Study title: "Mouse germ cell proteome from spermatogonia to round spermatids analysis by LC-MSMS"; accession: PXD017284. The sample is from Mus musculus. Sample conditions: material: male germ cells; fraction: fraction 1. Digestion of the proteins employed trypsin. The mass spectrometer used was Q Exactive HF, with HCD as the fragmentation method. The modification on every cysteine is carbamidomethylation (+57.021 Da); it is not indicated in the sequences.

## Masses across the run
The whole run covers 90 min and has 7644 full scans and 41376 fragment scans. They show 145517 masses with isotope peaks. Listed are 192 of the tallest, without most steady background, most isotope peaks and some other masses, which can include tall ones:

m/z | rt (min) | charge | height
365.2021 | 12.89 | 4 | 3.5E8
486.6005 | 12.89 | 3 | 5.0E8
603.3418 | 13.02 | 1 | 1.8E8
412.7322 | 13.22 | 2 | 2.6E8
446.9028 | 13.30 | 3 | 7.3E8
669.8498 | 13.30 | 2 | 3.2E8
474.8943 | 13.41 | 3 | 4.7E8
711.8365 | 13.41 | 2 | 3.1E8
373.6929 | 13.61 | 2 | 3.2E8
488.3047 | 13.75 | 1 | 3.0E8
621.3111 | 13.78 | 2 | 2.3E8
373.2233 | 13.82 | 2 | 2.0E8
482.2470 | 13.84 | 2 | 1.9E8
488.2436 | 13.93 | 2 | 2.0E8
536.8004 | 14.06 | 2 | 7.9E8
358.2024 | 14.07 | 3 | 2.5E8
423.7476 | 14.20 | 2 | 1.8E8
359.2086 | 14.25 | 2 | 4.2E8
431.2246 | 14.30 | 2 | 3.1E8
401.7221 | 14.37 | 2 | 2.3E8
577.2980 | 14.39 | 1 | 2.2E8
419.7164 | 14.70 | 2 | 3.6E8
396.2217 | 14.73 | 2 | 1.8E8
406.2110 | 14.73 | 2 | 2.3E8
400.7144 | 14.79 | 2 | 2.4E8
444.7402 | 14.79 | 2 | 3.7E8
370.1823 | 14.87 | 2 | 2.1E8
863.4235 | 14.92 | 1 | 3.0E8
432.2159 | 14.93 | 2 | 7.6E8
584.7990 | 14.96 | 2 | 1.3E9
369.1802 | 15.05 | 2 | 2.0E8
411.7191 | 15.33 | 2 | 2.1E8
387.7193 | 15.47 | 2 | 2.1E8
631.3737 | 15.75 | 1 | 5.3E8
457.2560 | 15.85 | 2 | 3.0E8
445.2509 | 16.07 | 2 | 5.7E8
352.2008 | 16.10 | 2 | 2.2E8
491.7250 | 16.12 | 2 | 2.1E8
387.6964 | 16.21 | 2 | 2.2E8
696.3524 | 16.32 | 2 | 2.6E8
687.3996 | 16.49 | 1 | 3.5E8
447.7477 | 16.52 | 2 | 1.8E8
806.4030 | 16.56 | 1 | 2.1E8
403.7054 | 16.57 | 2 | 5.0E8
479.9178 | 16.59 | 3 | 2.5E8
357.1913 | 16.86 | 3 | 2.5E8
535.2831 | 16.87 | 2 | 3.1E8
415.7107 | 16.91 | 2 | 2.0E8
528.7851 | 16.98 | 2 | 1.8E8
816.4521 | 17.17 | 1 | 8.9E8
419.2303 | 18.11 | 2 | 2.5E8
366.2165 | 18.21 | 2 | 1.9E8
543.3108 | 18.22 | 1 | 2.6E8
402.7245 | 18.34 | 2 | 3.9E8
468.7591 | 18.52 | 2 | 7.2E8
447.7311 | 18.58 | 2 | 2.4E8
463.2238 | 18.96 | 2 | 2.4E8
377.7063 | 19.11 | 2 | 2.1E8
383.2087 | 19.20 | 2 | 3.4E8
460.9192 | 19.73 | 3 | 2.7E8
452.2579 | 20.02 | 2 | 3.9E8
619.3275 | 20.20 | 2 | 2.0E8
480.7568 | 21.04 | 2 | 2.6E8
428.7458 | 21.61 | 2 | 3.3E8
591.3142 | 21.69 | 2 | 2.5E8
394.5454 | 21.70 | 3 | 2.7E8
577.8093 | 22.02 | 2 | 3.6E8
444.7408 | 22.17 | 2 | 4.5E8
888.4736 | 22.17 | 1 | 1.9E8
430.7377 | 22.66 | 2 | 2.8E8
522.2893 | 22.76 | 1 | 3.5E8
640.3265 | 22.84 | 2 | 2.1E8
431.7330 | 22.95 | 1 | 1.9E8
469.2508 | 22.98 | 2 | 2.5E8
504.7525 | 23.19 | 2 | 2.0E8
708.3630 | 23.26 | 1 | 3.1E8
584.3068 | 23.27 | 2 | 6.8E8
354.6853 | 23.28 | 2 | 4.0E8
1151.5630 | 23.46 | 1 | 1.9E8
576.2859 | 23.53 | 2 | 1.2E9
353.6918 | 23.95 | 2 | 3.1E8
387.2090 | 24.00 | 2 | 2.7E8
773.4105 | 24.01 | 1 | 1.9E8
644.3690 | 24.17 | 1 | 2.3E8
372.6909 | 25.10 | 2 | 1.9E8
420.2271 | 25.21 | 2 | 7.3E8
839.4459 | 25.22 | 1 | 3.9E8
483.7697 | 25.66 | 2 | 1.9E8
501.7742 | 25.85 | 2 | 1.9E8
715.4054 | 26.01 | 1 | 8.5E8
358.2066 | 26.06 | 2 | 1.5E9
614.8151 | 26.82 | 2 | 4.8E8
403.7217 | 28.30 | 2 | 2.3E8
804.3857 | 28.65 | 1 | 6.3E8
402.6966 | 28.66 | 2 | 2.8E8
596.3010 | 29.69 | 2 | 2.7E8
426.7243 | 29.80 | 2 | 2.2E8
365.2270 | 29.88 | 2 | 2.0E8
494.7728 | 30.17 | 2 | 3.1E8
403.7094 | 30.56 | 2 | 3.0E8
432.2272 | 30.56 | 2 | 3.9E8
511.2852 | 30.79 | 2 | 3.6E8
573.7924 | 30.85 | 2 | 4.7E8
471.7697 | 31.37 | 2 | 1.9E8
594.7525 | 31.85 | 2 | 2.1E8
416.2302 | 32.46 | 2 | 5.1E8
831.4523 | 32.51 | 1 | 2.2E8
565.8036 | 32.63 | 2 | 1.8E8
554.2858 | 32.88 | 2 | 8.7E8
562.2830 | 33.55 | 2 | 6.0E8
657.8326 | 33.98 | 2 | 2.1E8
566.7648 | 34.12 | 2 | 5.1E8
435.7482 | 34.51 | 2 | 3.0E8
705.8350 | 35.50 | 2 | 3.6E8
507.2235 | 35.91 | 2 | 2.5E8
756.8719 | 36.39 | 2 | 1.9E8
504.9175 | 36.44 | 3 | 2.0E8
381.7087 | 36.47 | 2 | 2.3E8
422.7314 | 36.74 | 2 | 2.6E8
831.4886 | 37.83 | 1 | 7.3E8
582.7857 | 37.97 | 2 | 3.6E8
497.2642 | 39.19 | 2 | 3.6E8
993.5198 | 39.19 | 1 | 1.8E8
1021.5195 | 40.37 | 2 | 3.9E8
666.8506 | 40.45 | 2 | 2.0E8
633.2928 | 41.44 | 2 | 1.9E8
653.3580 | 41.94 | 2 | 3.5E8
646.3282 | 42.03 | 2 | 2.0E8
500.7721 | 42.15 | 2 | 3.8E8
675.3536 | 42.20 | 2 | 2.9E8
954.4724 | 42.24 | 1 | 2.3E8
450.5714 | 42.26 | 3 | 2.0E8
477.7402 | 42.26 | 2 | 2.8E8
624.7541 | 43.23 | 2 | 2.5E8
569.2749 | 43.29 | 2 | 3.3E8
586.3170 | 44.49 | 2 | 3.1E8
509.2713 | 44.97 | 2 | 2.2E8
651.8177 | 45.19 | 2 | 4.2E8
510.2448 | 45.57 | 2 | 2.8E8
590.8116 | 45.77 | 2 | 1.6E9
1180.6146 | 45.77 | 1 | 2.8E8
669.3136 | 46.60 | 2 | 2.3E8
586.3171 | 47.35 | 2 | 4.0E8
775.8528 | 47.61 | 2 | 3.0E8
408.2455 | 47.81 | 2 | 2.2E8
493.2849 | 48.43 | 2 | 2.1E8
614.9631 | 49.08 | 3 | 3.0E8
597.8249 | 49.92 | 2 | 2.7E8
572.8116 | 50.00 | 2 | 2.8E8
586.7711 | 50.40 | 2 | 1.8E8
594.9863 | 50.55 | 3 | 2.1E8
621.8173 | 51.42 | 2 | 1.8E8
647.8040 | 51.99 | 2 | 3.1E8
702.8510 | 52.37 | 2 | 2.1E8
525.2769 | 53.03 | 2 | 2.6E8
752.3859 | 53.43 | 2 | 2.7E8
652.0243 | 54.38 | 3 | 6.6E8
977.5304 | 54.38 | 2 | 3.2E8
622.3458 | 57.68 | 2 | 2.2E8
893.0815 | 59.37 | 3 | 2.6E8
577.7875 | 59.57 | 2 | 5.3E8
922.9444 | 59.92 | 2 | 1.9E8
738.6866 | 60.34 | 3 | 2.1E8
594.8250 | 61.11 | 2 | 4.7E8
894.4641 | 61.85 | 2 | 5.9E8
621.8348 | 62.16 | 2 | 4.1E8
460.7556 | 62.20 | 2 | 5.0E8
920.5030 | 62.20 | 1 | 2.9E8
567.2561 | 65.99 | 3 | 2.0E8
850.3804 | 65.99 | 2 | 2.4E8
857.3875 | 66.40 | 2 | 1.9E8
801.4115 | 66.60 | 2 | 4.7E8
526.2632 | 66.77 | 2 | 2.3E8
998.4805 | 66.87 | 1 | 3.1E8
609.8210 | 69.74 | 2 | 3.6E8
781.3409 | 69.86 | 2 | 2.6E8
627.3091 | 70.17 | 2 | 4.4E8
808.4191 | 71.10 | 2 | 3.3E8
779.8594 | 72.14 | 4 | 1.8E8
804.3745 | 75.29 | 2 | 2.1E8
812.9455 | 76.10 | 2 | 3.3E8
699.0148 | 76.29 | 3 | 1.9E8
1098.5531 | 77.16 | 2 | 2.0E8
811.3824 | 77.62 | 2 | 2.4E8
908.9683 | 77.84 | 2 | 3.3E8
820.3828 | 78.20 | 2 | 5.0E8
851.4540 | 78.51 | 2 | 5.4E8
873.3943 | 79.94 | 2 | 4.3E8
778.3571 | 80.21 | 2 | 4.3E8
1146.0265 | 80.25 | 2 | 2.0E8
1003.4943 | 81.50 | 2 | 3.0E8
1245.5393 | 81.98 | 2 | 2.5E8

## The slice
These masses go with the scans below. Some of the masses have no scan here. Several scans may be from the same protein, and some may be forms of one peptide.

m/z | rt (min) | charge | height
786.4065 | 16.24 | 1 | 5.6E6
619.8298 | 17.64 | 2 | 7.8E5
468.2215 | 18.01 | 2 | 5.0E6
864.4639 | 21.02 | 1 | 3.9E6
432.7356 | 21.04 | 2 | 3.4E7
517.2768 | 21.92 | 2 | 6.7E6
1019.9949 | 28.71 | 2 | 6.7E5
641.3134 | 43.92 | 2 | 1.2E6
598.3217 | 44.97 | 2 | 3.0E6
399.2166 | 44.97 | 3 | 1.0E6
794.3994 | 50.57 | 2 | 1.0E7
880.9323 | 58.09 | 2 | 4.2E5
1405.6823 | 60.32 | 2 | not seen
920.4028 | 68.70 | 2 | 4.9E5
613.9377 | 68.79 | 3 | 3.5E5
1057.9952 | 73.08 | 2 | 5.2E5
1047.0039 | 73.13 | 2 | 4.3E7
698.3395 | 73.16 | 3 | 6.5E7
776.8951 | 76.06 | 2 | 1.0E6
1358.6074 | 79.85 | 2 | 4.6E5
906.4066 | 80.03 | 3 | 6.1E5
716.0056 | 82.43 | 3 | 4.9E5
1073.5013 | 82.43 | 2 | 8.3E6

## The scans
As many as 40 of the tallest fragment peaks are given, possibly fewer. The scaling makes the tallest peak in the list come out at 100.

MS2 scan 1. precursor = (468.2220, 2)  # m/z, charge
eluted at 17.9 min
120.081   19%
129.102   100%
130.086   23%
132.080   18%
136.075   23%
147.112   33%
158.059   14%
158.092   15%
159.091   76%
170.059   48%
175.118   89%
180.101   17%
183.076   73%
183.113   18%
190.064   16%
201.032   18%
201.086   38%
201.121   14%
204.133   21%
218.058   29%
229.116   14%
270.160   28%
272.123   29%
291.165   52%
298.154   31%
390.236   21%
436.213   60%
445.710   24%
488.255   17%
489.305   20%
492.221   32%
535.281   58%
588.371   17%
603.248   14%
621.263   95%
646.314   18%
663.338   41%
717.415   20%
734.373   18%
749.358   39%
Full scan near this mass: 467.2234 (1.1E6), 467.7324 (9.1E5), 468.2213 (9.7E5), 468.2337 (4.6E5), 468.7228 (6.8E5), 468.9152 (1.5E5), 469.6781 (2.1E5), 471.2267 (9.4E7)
Suggested sequence: WKEMADR, probability 0.99
Fragment annotation:
621.263,y5
175.118,y1
159.091,imm W
749.358,y6
492.221,y4
298.154,b2-NH3
158.092,y1-NH3
603.248,y5-H2O

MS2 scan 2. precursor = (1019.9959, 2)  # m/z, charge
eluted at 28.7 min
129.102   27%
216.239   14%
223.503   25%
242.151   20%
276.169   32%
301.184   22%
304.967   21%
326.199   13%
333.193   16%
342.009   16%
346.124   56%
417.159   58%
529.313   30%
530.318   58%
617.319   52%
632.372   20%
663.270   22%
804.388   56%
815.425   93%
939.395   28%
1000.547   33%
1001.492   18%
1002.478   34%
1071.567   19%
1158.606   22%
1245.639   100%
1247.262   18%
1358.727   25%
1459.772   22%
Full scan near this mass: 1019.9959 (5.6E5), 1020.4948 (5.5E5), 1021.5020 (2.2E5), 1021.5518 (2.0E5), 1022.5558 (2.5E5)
Suggested sequence: TEDAYTISSAGKPTPSTQGK, probability 0.99
Fragment annotation:
1245.639,y13
815.425,y8
417.159,b4
346.124,b3
617.319,y6
1000.547,y10
129.102,y1-H2O
1358.727,y14
1459.772,y15
1158.606,y12
1071.567,y11

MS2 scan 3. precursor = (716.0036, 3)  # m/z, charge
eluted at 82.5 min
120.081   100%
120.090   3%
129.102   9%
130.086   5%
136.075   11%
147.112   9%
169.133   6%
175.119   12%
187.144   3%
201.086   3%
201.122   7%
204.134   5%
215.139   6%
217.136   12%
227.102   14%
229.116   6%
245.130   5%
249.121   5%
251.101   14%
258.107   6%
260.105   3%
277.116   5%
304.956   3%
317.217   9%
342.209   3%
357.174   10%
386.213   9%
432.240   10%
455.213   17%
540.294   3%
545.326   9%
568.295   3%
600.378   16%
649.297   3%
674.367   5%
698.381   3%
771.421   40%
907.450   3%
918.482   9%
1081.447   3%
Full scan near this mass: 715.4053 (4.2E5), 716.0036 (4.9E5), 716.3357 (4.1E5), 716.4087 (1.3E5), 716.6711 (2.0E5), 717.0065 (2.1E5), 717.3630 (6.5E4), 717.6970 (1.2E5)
Suggested sequence: IMQEFESDTFFPEIDLGK, probability 0.99
Fragment annotation:
120.081,imm F
771.421,y7
455.213,int. PEID
227.102,int. PE
217.136,a2
432.240,y4
918.482,y8
386.213,y7++
545.326,y5
317.217,y3
129.102,y1-H2O
147.112,y1
201.122,int. ID-CO
258.107,int. QE
229.116,int. ID
249.121,int. TF
204.134,y2
245.130,b2
674.367,y6
130.086,y1-NH3
277.116,int. EF
568.295,int. PEIDL
649.297,b5
260.105,int. MQ
1081.447,b9

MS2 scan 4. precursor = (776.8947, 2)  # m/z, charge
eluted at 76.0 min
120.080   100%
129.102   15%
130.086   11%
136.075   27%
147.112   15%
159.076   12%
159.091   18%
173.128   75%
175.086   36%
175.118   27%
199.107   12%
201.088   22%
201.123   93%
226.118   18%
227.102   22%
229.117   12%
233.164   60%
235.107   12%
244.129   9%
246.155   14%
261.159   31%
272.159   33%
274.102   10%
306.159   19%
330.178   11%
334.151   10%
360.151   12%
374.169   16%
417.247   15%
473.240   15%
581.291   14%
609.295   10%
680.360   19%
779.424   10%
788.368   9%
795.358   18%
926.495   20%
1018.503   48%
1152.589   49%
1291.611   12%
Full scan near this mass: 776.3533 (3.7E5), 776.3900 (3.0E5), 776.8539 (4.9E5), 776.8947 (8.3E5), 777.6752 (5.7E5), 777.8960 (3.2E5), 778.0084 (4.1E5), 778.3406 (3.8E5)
Suggested sequence: SLAEPEFVVTDFAK, probability 0.99
Fragment annotation:
120.080,imm F
201.123,b2
173.128,a2
1152.589,y10
272.159,b3
227.102,int. EP
926.495,y8
680.360,y6
374.169,int. PEF
473.240,int. PEFV
147.112,y1
129.102,y1-H2O
581.291,y5
199.107,int. EP-CO
130.086,y1-NH3
779.424,y7

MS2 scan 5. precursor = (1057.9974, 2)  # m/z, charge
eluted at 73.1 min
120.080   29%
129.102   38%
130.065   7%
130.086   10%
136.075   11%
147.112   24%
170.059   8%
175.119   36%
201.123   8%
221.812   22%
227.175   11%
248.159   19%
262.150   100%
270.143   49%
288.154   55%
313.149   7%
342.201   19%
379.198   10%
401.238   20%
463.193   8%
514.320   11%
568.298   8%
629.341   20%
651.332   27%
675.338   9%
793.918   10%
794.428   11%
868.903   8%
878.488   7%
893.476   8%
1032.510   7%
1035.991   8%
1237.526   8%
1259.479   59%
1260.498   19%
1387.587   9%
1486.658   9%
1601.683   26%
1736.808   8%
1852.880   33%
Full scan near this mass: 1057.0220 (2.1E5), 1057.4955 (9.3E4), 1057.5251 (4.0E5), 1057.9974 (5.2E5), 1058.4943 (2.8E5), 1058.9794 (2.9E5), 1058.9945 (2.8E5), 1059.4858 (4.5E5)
Suggested sequence: SSILLDVKPWDDETDMTK with a sodium ion in place of a proton (+21.982 Da); the site is not settled, probability 0.90
Fragment annotation:
1259.479,y10
288.154,b3
270.143,b3-H2O
129.102,y1-H2O
1601.683,y13
147.112,y1
401.238,b4
629.341,b6
248.159,y2
342.201,int. LLD
514.320,b5
227.175,int. IL
379.198,y3
130.086,y1-NH3
1486.658,y12
1387.587,y11
1736.808,b15
201.123,int. SI
868.903,b15++

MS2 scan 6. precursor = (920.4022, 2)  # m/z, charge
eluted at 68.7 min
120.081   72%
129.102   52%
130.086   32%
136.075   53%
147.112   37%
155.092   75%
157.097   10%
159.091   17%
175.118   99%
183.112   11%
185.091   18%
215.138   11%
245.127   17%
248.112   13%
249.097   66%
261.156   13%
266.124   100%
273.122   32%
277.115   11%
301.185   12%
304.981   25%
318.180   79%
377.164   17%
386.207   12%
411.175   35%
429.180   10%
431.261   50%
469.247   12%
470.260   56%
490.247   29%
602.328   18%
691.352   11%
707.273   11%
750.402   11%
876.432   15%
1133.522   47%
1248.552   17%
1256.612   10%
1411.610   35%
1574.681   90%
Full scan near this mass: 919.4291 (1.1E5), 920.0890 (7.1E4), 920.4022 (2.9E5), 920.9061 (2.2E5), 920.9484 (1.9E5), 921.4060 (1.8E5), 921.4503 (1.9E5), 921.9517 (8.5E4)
Suggested sequence: HQYYDQEWTLWDR, probability 0.99
Fragment annotation:
266.124,b2
175.118,y1
1574.681,y11
249.097,b2-NH3
136.075,imm Y
1133.522,y8
411.175,b3-H2O
1411.610,y10
273.122,y2-NH3
1248.552,y9
159.091,imm W
876.432,y6
248.112,b2-H2O
707.273,b5
215.138,int. TL
429.180,b3

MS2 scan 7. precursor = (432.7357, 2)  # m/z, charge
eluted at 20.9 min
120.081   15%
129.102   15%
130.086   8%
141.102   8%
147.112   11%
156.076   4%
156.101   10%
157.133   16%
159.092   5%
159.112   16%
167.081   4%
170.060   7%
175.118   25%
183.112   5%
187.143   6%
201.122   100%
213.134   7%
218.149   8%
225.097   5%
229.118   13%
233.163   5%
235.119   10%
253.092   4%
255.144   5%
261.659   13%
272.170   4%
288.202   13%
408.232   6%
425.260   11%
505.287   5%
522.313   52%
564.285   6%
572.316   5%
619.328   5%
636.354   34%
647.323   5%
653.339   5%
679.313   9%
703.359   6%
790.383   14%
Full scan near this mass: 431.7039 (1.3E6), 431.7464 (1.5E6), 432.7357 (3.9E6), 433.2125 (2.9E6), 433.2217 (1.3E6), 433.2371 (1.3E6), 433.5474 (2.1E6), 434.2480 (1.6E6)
Suggested sequence: DINPHIR, probability 0.99
Fragment annotation:
201.122,a2
522.313,y4
636.354,y5
175.118,y1
288.202,y2
229.118,b2
261.659,y4++
425.260,y3
235.119,int. PH
408.232,y3-NH3
505.287,y4-NH3
619.328,y5-NH3

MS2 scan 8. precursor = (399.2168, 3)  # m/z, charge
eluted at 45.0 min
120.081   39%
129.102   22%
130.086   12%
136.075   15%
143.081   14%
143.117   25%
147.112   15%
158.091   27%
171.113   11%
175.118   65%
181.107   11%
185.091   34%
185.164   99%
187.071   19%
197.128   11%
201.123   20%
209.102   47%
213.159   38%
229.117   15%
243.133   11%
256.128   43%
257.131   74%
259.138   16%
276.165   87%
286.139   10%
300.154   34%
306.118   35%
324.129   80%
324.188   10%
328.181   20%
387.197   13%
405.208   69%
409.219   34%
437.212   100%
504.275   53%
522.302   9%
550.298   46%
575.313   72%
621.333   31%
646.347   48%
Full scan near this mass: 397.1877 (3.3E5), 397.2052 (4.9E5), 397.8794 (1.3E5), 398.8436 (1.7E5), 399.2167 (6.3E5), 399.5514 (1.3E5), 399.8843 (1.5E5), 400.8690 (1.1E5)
Suggested sequence: HADILAAVETR, probability 0.99
Fragment annotation:
437.212,b4
276.165,y2
324.129,b3
575.313,y5
405.208,y3
175.118,y1
504.275,y4
646.347,y6
209.102,b2
550.298,b5
306.118,b3-H2O
409.219,a4
300.154,int. ADI
621.333,b6
158.091,y1-NH3
143.117,int. AV-CO
201.123,int. DI-CO
187.071,int. AD
259.138,y2-NH3
229.117,int. DI
143.081,int. AA
387.197,y3-H2O
171.113,int. AV
181.107,a2
522.302,a5

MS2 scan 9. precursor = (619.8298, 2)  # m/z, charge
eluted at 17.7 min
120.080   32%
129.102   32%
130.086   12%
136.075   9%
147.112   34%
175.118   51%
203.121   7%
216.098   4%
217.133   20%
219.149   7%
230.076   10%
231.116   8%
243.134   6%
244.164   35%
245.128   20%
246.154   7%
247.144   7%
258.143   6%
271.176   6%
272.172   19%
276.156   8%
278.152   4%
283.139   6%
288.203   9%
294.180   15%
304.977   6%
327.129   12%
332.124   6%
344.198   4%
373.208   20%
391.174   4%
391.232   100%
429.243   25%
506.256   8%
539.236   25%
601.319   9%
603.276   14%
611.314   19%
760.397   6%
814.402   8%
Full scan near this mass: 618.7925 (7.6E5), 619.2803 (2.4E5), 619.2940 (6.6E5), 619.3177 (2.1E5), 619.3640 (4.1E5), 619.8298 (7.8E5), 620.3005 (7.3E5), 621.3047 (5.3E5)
Suggested sequence: RDEVSVQHIR, probability 0.75; alternatively TVRYAQMLEK, probability 0.10
The fragments do not clearly separate these candidates.
Fragment annotation for the first candidate:
175.118,y1
611.314,precursor-NH3++
288.203,y2
814.402,b7
271.176,y2-NH3

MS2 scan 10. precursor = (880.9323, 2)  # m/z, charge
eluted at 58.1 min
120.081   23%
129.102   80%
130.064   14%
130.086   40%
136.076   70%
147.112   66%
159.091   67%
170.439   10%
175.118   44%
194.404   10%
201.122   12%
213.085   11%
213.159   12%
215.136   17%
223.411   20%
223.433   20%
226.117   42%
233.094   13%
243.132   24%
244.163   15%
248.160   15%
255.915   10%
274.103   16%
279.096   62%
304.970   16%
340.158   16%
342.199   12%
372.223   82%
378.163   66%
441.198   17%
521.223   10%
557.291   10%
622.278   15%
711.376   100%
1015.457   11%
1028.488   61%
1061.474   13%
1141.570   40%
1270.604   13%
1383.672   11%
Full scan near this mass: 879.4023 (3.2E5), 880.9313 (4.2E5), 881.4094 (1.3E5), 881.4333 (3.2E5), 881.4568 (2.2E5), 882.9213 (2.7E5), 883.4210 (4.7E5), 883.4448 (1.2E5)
Suggested sequence: YDVLELSTEPGGGAPQK, probability 0.99
Fragment annotation:
711.376,y8
372.223,y3
129.102,y1-H2O
136.076,imm Y
378.163,b3
147.112,y1
279.096,b2
1028.488,y11
226.117,int. PQ
1141.570,y12
130.086,y1-NH3
243.132,int. LE
215.136,int. LE-CO
340.158,int. PGGGA
1270.604,y13
213.159,int. VL
201.122,int. LS
342.199,int. VLE

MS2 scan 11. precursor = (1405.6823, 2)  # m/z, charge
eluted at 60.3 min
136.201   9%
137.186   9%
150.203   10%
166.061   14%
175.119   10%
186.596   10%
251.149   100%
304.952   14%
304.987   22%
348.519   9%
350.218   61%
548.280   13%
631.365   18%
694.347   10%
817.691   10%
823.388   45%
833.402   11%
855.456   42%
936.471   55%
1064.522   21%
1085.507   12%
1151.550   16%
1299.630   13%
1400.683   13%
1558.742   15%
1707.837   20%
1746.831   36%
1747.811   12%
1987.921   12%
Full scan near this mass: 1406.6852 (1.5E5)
Suggested sequence: IHVSEQELQSTSATTIDDSHLEELK, probability 0.99
Fragment annotation:
251.149,b2
350.218,b3
936.471,b8
823.388,b7
855.456,y7
1746.831,y16
1064.522,b9
1707.837,b16-H2O
631.365,y5
1151.550,b10
1558.742,y14
1299.630,y11
1400.683,y12
548.280,b5-H2O
1085.507,y9
694.347,b6

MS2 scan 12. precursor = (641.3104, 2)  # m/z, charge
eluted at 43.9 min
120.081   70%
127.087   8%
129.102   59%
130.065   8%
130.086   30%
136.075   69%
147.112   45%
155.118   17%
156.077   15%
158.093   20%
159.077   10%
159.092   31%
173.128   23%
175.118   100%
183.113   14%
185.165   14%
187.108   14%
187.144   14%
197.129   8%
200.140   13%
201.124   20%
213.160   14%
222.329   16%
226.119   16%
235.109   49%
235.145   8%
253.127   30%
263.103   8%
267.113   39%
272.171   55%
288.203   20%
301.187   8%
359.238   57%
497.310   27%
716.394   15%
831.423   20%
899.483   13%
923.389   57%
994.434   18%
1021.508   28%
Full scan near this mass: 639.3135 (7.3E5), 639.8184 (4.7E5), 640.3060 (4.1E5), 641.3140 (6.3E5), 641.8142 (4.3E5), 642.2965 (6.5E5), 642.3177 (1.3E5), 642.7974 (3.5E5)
Suggested sequence: MYRDELDALR, probability 0.99
Fragment annotation:
175.118,y1
136.075,imm Y
359.238,y3
923.389,b7
267.113,a2
158.093,y1-NH3
288.203,y2
831.423,y7
994.434,b8
716.394,y6

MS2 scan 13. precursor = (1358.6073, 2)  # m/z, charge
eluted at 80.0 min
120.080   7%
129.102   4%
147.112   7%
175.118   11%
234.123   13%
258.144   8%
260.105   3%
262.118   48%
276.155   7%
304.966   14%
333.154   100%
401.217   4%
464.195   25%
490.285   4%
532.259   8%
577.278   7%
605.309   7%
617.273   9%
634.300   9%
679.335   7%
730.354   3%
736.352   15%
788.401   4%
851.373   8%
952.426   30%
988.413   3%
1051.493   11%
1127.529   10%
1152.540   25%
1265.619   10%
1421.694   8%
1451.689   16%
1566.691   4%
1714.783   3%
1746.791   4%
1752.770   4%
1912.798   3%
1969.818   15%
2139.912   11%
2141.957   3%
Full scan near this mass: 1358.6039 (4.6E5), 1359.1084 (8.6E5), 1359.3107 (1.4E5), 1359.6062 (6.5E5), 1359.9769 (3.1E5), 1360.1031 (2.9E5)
Suggested sequence: NFAMIGLGCGEDGEITVTDMDTIEK, probability 0.99
Fragment annotation:
333.154,b3
262.118,b2
952.426,y8
1152.540,y10
464.195,b4
1451.689,y13
736.352,y6
1969.818,y18
234.123,a2
1051.493,y9
1265.619,y11
634.300,b6
617.273,b6-NH3
258.144,y2-H2O
851.373,y7
120.080,imm F
577.278,b5
147.112,y1
276.155,y2
605.309,y5
490.285,y4
129.102,y1-H2O
1752.770,y16
1746.791,b17-H2O
730.354,b7-NH3
1912.798,y17

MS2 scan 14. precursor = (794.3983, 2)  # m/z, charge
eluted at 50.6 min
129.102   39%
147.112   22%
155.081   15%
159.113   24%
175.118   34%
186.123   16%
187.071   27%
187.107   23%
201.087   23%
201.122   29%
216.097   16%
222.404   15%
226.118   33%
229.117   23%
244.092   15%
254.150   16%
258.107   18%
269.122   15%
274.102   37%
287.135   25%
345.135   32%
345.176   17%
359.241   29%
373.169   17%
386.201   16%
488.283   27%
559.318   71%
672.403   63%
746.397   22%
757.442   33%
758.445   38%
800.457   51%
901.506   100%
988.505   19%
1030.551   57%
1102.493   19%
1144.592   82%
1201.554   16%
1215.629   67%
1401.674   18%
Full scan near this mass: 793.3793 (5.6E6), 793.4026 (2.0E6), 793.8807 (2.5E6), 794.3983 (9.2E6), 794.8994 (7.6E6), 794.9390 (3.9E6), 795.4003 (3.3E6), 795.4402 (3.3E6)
Suggested sequence: VSGEANETQIAEALR, probability 0.99
Fragment annotation:
901.506,y8
1144.592,y10
559.318,y5
1215.629,y11
672.403,y6
1030.551,y9
800.457,y7
274.102,int. SGE
175.118,y1
226.118,b3-H2O
359.241,y3
187.071,int. GE
488.283,y4
159.113,a2
201.087,int. EA
187.107,b2
258.107,int. GEA
345.176,a4
373.169,b4
216.097,int. NE-CO
244.092,int. NE

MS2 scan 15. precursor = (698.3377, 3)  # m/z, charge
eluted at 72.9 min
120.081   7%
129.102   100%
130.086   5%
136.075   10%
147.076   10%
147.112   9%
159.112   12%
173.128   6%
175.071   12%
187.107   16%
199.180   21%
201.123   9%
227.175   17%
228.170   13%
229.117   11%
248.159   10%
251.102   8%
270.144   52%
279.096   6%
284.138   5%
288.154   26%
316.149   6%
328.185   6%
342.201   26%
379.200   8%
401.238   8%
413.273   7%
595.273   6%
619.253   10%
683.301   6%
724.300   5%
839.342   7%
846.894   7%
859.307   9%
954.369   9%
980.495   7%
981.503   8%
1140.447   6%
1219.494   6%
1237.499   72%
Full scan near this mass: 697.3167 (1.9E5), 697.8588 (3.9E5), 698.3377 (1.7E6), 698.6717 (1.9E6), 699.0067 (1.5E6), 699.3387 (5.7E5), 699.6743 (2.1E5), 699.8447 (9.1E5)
Compared with scan 5, the neutral mass is about 21.99 Da lighter. The peaks in common include scan 5's b3, b4, y1, y2 and y3. Shifted by that mass: scan 5's y10 to 1237.499.
Suggested sequence: SSILLDVKPWDDETDMTK, probability 0.99
Fragment annotation:
129.102,y1-H2O
1237.499,y10
270.144,b3-H2O
342.201,int. LLD
288.154,b3
199.180,int. IL-CO
227.175,int. IL
228.170,int. VK
175.071,b2
229.117,int. LD
619.253,y10++
147.076,a2
248.159,y2
201.123,int. SI
147.112,y1
954.369,y8
401.238,b4
379.200,y3
839.342,y7
846.894,y14++
173.128,int. SI-CO
1219.494,y10-H2O
595.273,y5
683.301,y11++
1140.447,y9
328.185,int. LDV
130.086,y1-NH3
284.138,int. PW

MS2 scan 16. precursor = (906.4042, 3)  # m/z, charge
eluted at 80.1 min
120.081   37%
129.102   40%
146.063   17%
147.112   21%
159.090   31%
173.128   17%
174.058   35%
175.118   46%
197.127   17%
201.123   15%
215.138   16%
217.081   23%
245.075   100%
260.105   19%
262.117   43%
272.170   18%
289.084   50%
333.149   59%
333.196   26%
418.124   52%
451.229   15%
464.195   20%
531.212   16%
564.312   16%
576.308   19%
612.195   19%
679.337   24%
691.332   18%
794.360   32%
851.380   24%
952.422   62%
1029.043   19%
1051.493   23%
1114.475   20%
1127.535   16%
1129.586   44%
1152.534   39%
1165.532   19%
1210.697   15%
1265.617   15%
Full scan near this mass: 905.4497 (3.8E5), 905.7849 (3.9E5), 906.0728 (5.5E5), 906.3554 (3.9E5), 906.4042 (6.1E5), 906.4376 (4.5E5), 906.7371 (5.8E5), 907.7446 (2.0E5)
Suggested sequence: NFAMIGLGCGEDGEITVTDMDTIEK at M+1, probability 0.90
Fragment annotation:
952.422,y8
333.149,b3
262.117,b2
129.102,y1-H2O
1152.534,y10
120.081,imm F
851.380,y7
1051.493,y9
147.112,y1
464.195,b4
1265.617,y11

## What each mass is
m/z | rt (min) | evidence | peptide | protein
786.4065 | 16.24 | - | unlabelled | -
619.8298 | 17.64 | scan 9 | RDEVSVQHIR (uncertain) | Ttc19, if the peptide is right
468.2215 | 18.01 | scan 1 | WKEMADR | Ctps1
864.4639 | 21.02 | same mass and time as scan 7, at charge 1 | DINPHIR | Uba1y
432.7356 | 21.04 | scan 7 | DINPHIR | Uba1y
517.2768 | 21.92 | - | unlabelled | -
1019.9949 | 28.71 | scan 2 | TEDAYTISSAGKPTPSTQGK | Ccdc88a
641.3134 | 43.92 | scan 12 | MYRDELDALR | Ccdc88a
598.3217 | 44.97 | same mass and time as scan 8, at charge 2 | HADILAAVETR | Fbxo28
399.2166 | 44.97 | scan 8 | HADILAAVETR | Fbxo28
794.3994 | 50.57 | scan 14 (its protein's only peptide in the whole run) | VSGEANETQIAEALR | Zyg11b (rests on one peptide)
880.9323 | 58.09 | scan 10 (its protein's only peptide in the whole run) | YDVLELSTEPGGGAPQK | Plekhh3 (rests on one peptide)
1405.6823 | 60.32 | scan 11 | IHVSEQELQSTSATTIDDSHLEELK | Uba1y
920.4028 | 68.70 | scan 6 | HQYYDQEWTLWDR | Uba1y
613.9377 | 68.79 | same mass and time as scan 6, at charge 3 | HQYYDQEWTLWDR | Uba1y
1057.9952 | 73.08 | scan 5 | SSILLDVKPWDDETDMTK plus a sodium ion in place of a proton (+21.982 Da), site not determined | Eef1b
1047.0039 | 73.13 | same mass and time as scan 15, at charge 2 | SSILLDVKPWDDETDMTK | Eef1b
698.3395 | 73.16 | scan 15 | SSILLDVKPWDDETDMTK | Eef1b
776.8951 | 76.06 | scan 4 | SLAEPEFVVTDFAK | Uba1y
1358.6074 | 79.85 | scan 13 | NFAMIGLGCGEDGEITVTDMDTIEK | Uba1y
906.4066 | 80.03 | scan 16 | NFAMIGLGCGEDGEITVTDMDTIEK at M+1 | Uba1y
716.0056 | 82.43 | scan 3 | IMQEFESDTFFPEIDLGK | Dhfr
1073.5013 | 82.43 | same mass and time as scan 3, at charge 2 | IMQEFESDTFFPEIDLGK | Dhfr

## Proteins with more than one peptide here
- Scans 2 and 12: 2 peptides of Girdin (Ccdc88a, Q5SNZ0). These scans cover residues 307-316 and 1763-1782 of its 1873 residues.
- Scans 4, 6, 7, 11, 13 and 16: 5 peptides of Ubiquitin-like modifier-activating enzyme 1 Y (Uba1y, P31254). These scans cover residues 308-321, 485-509, 537-543, 806-830 and 945-957 of its 1058 residues.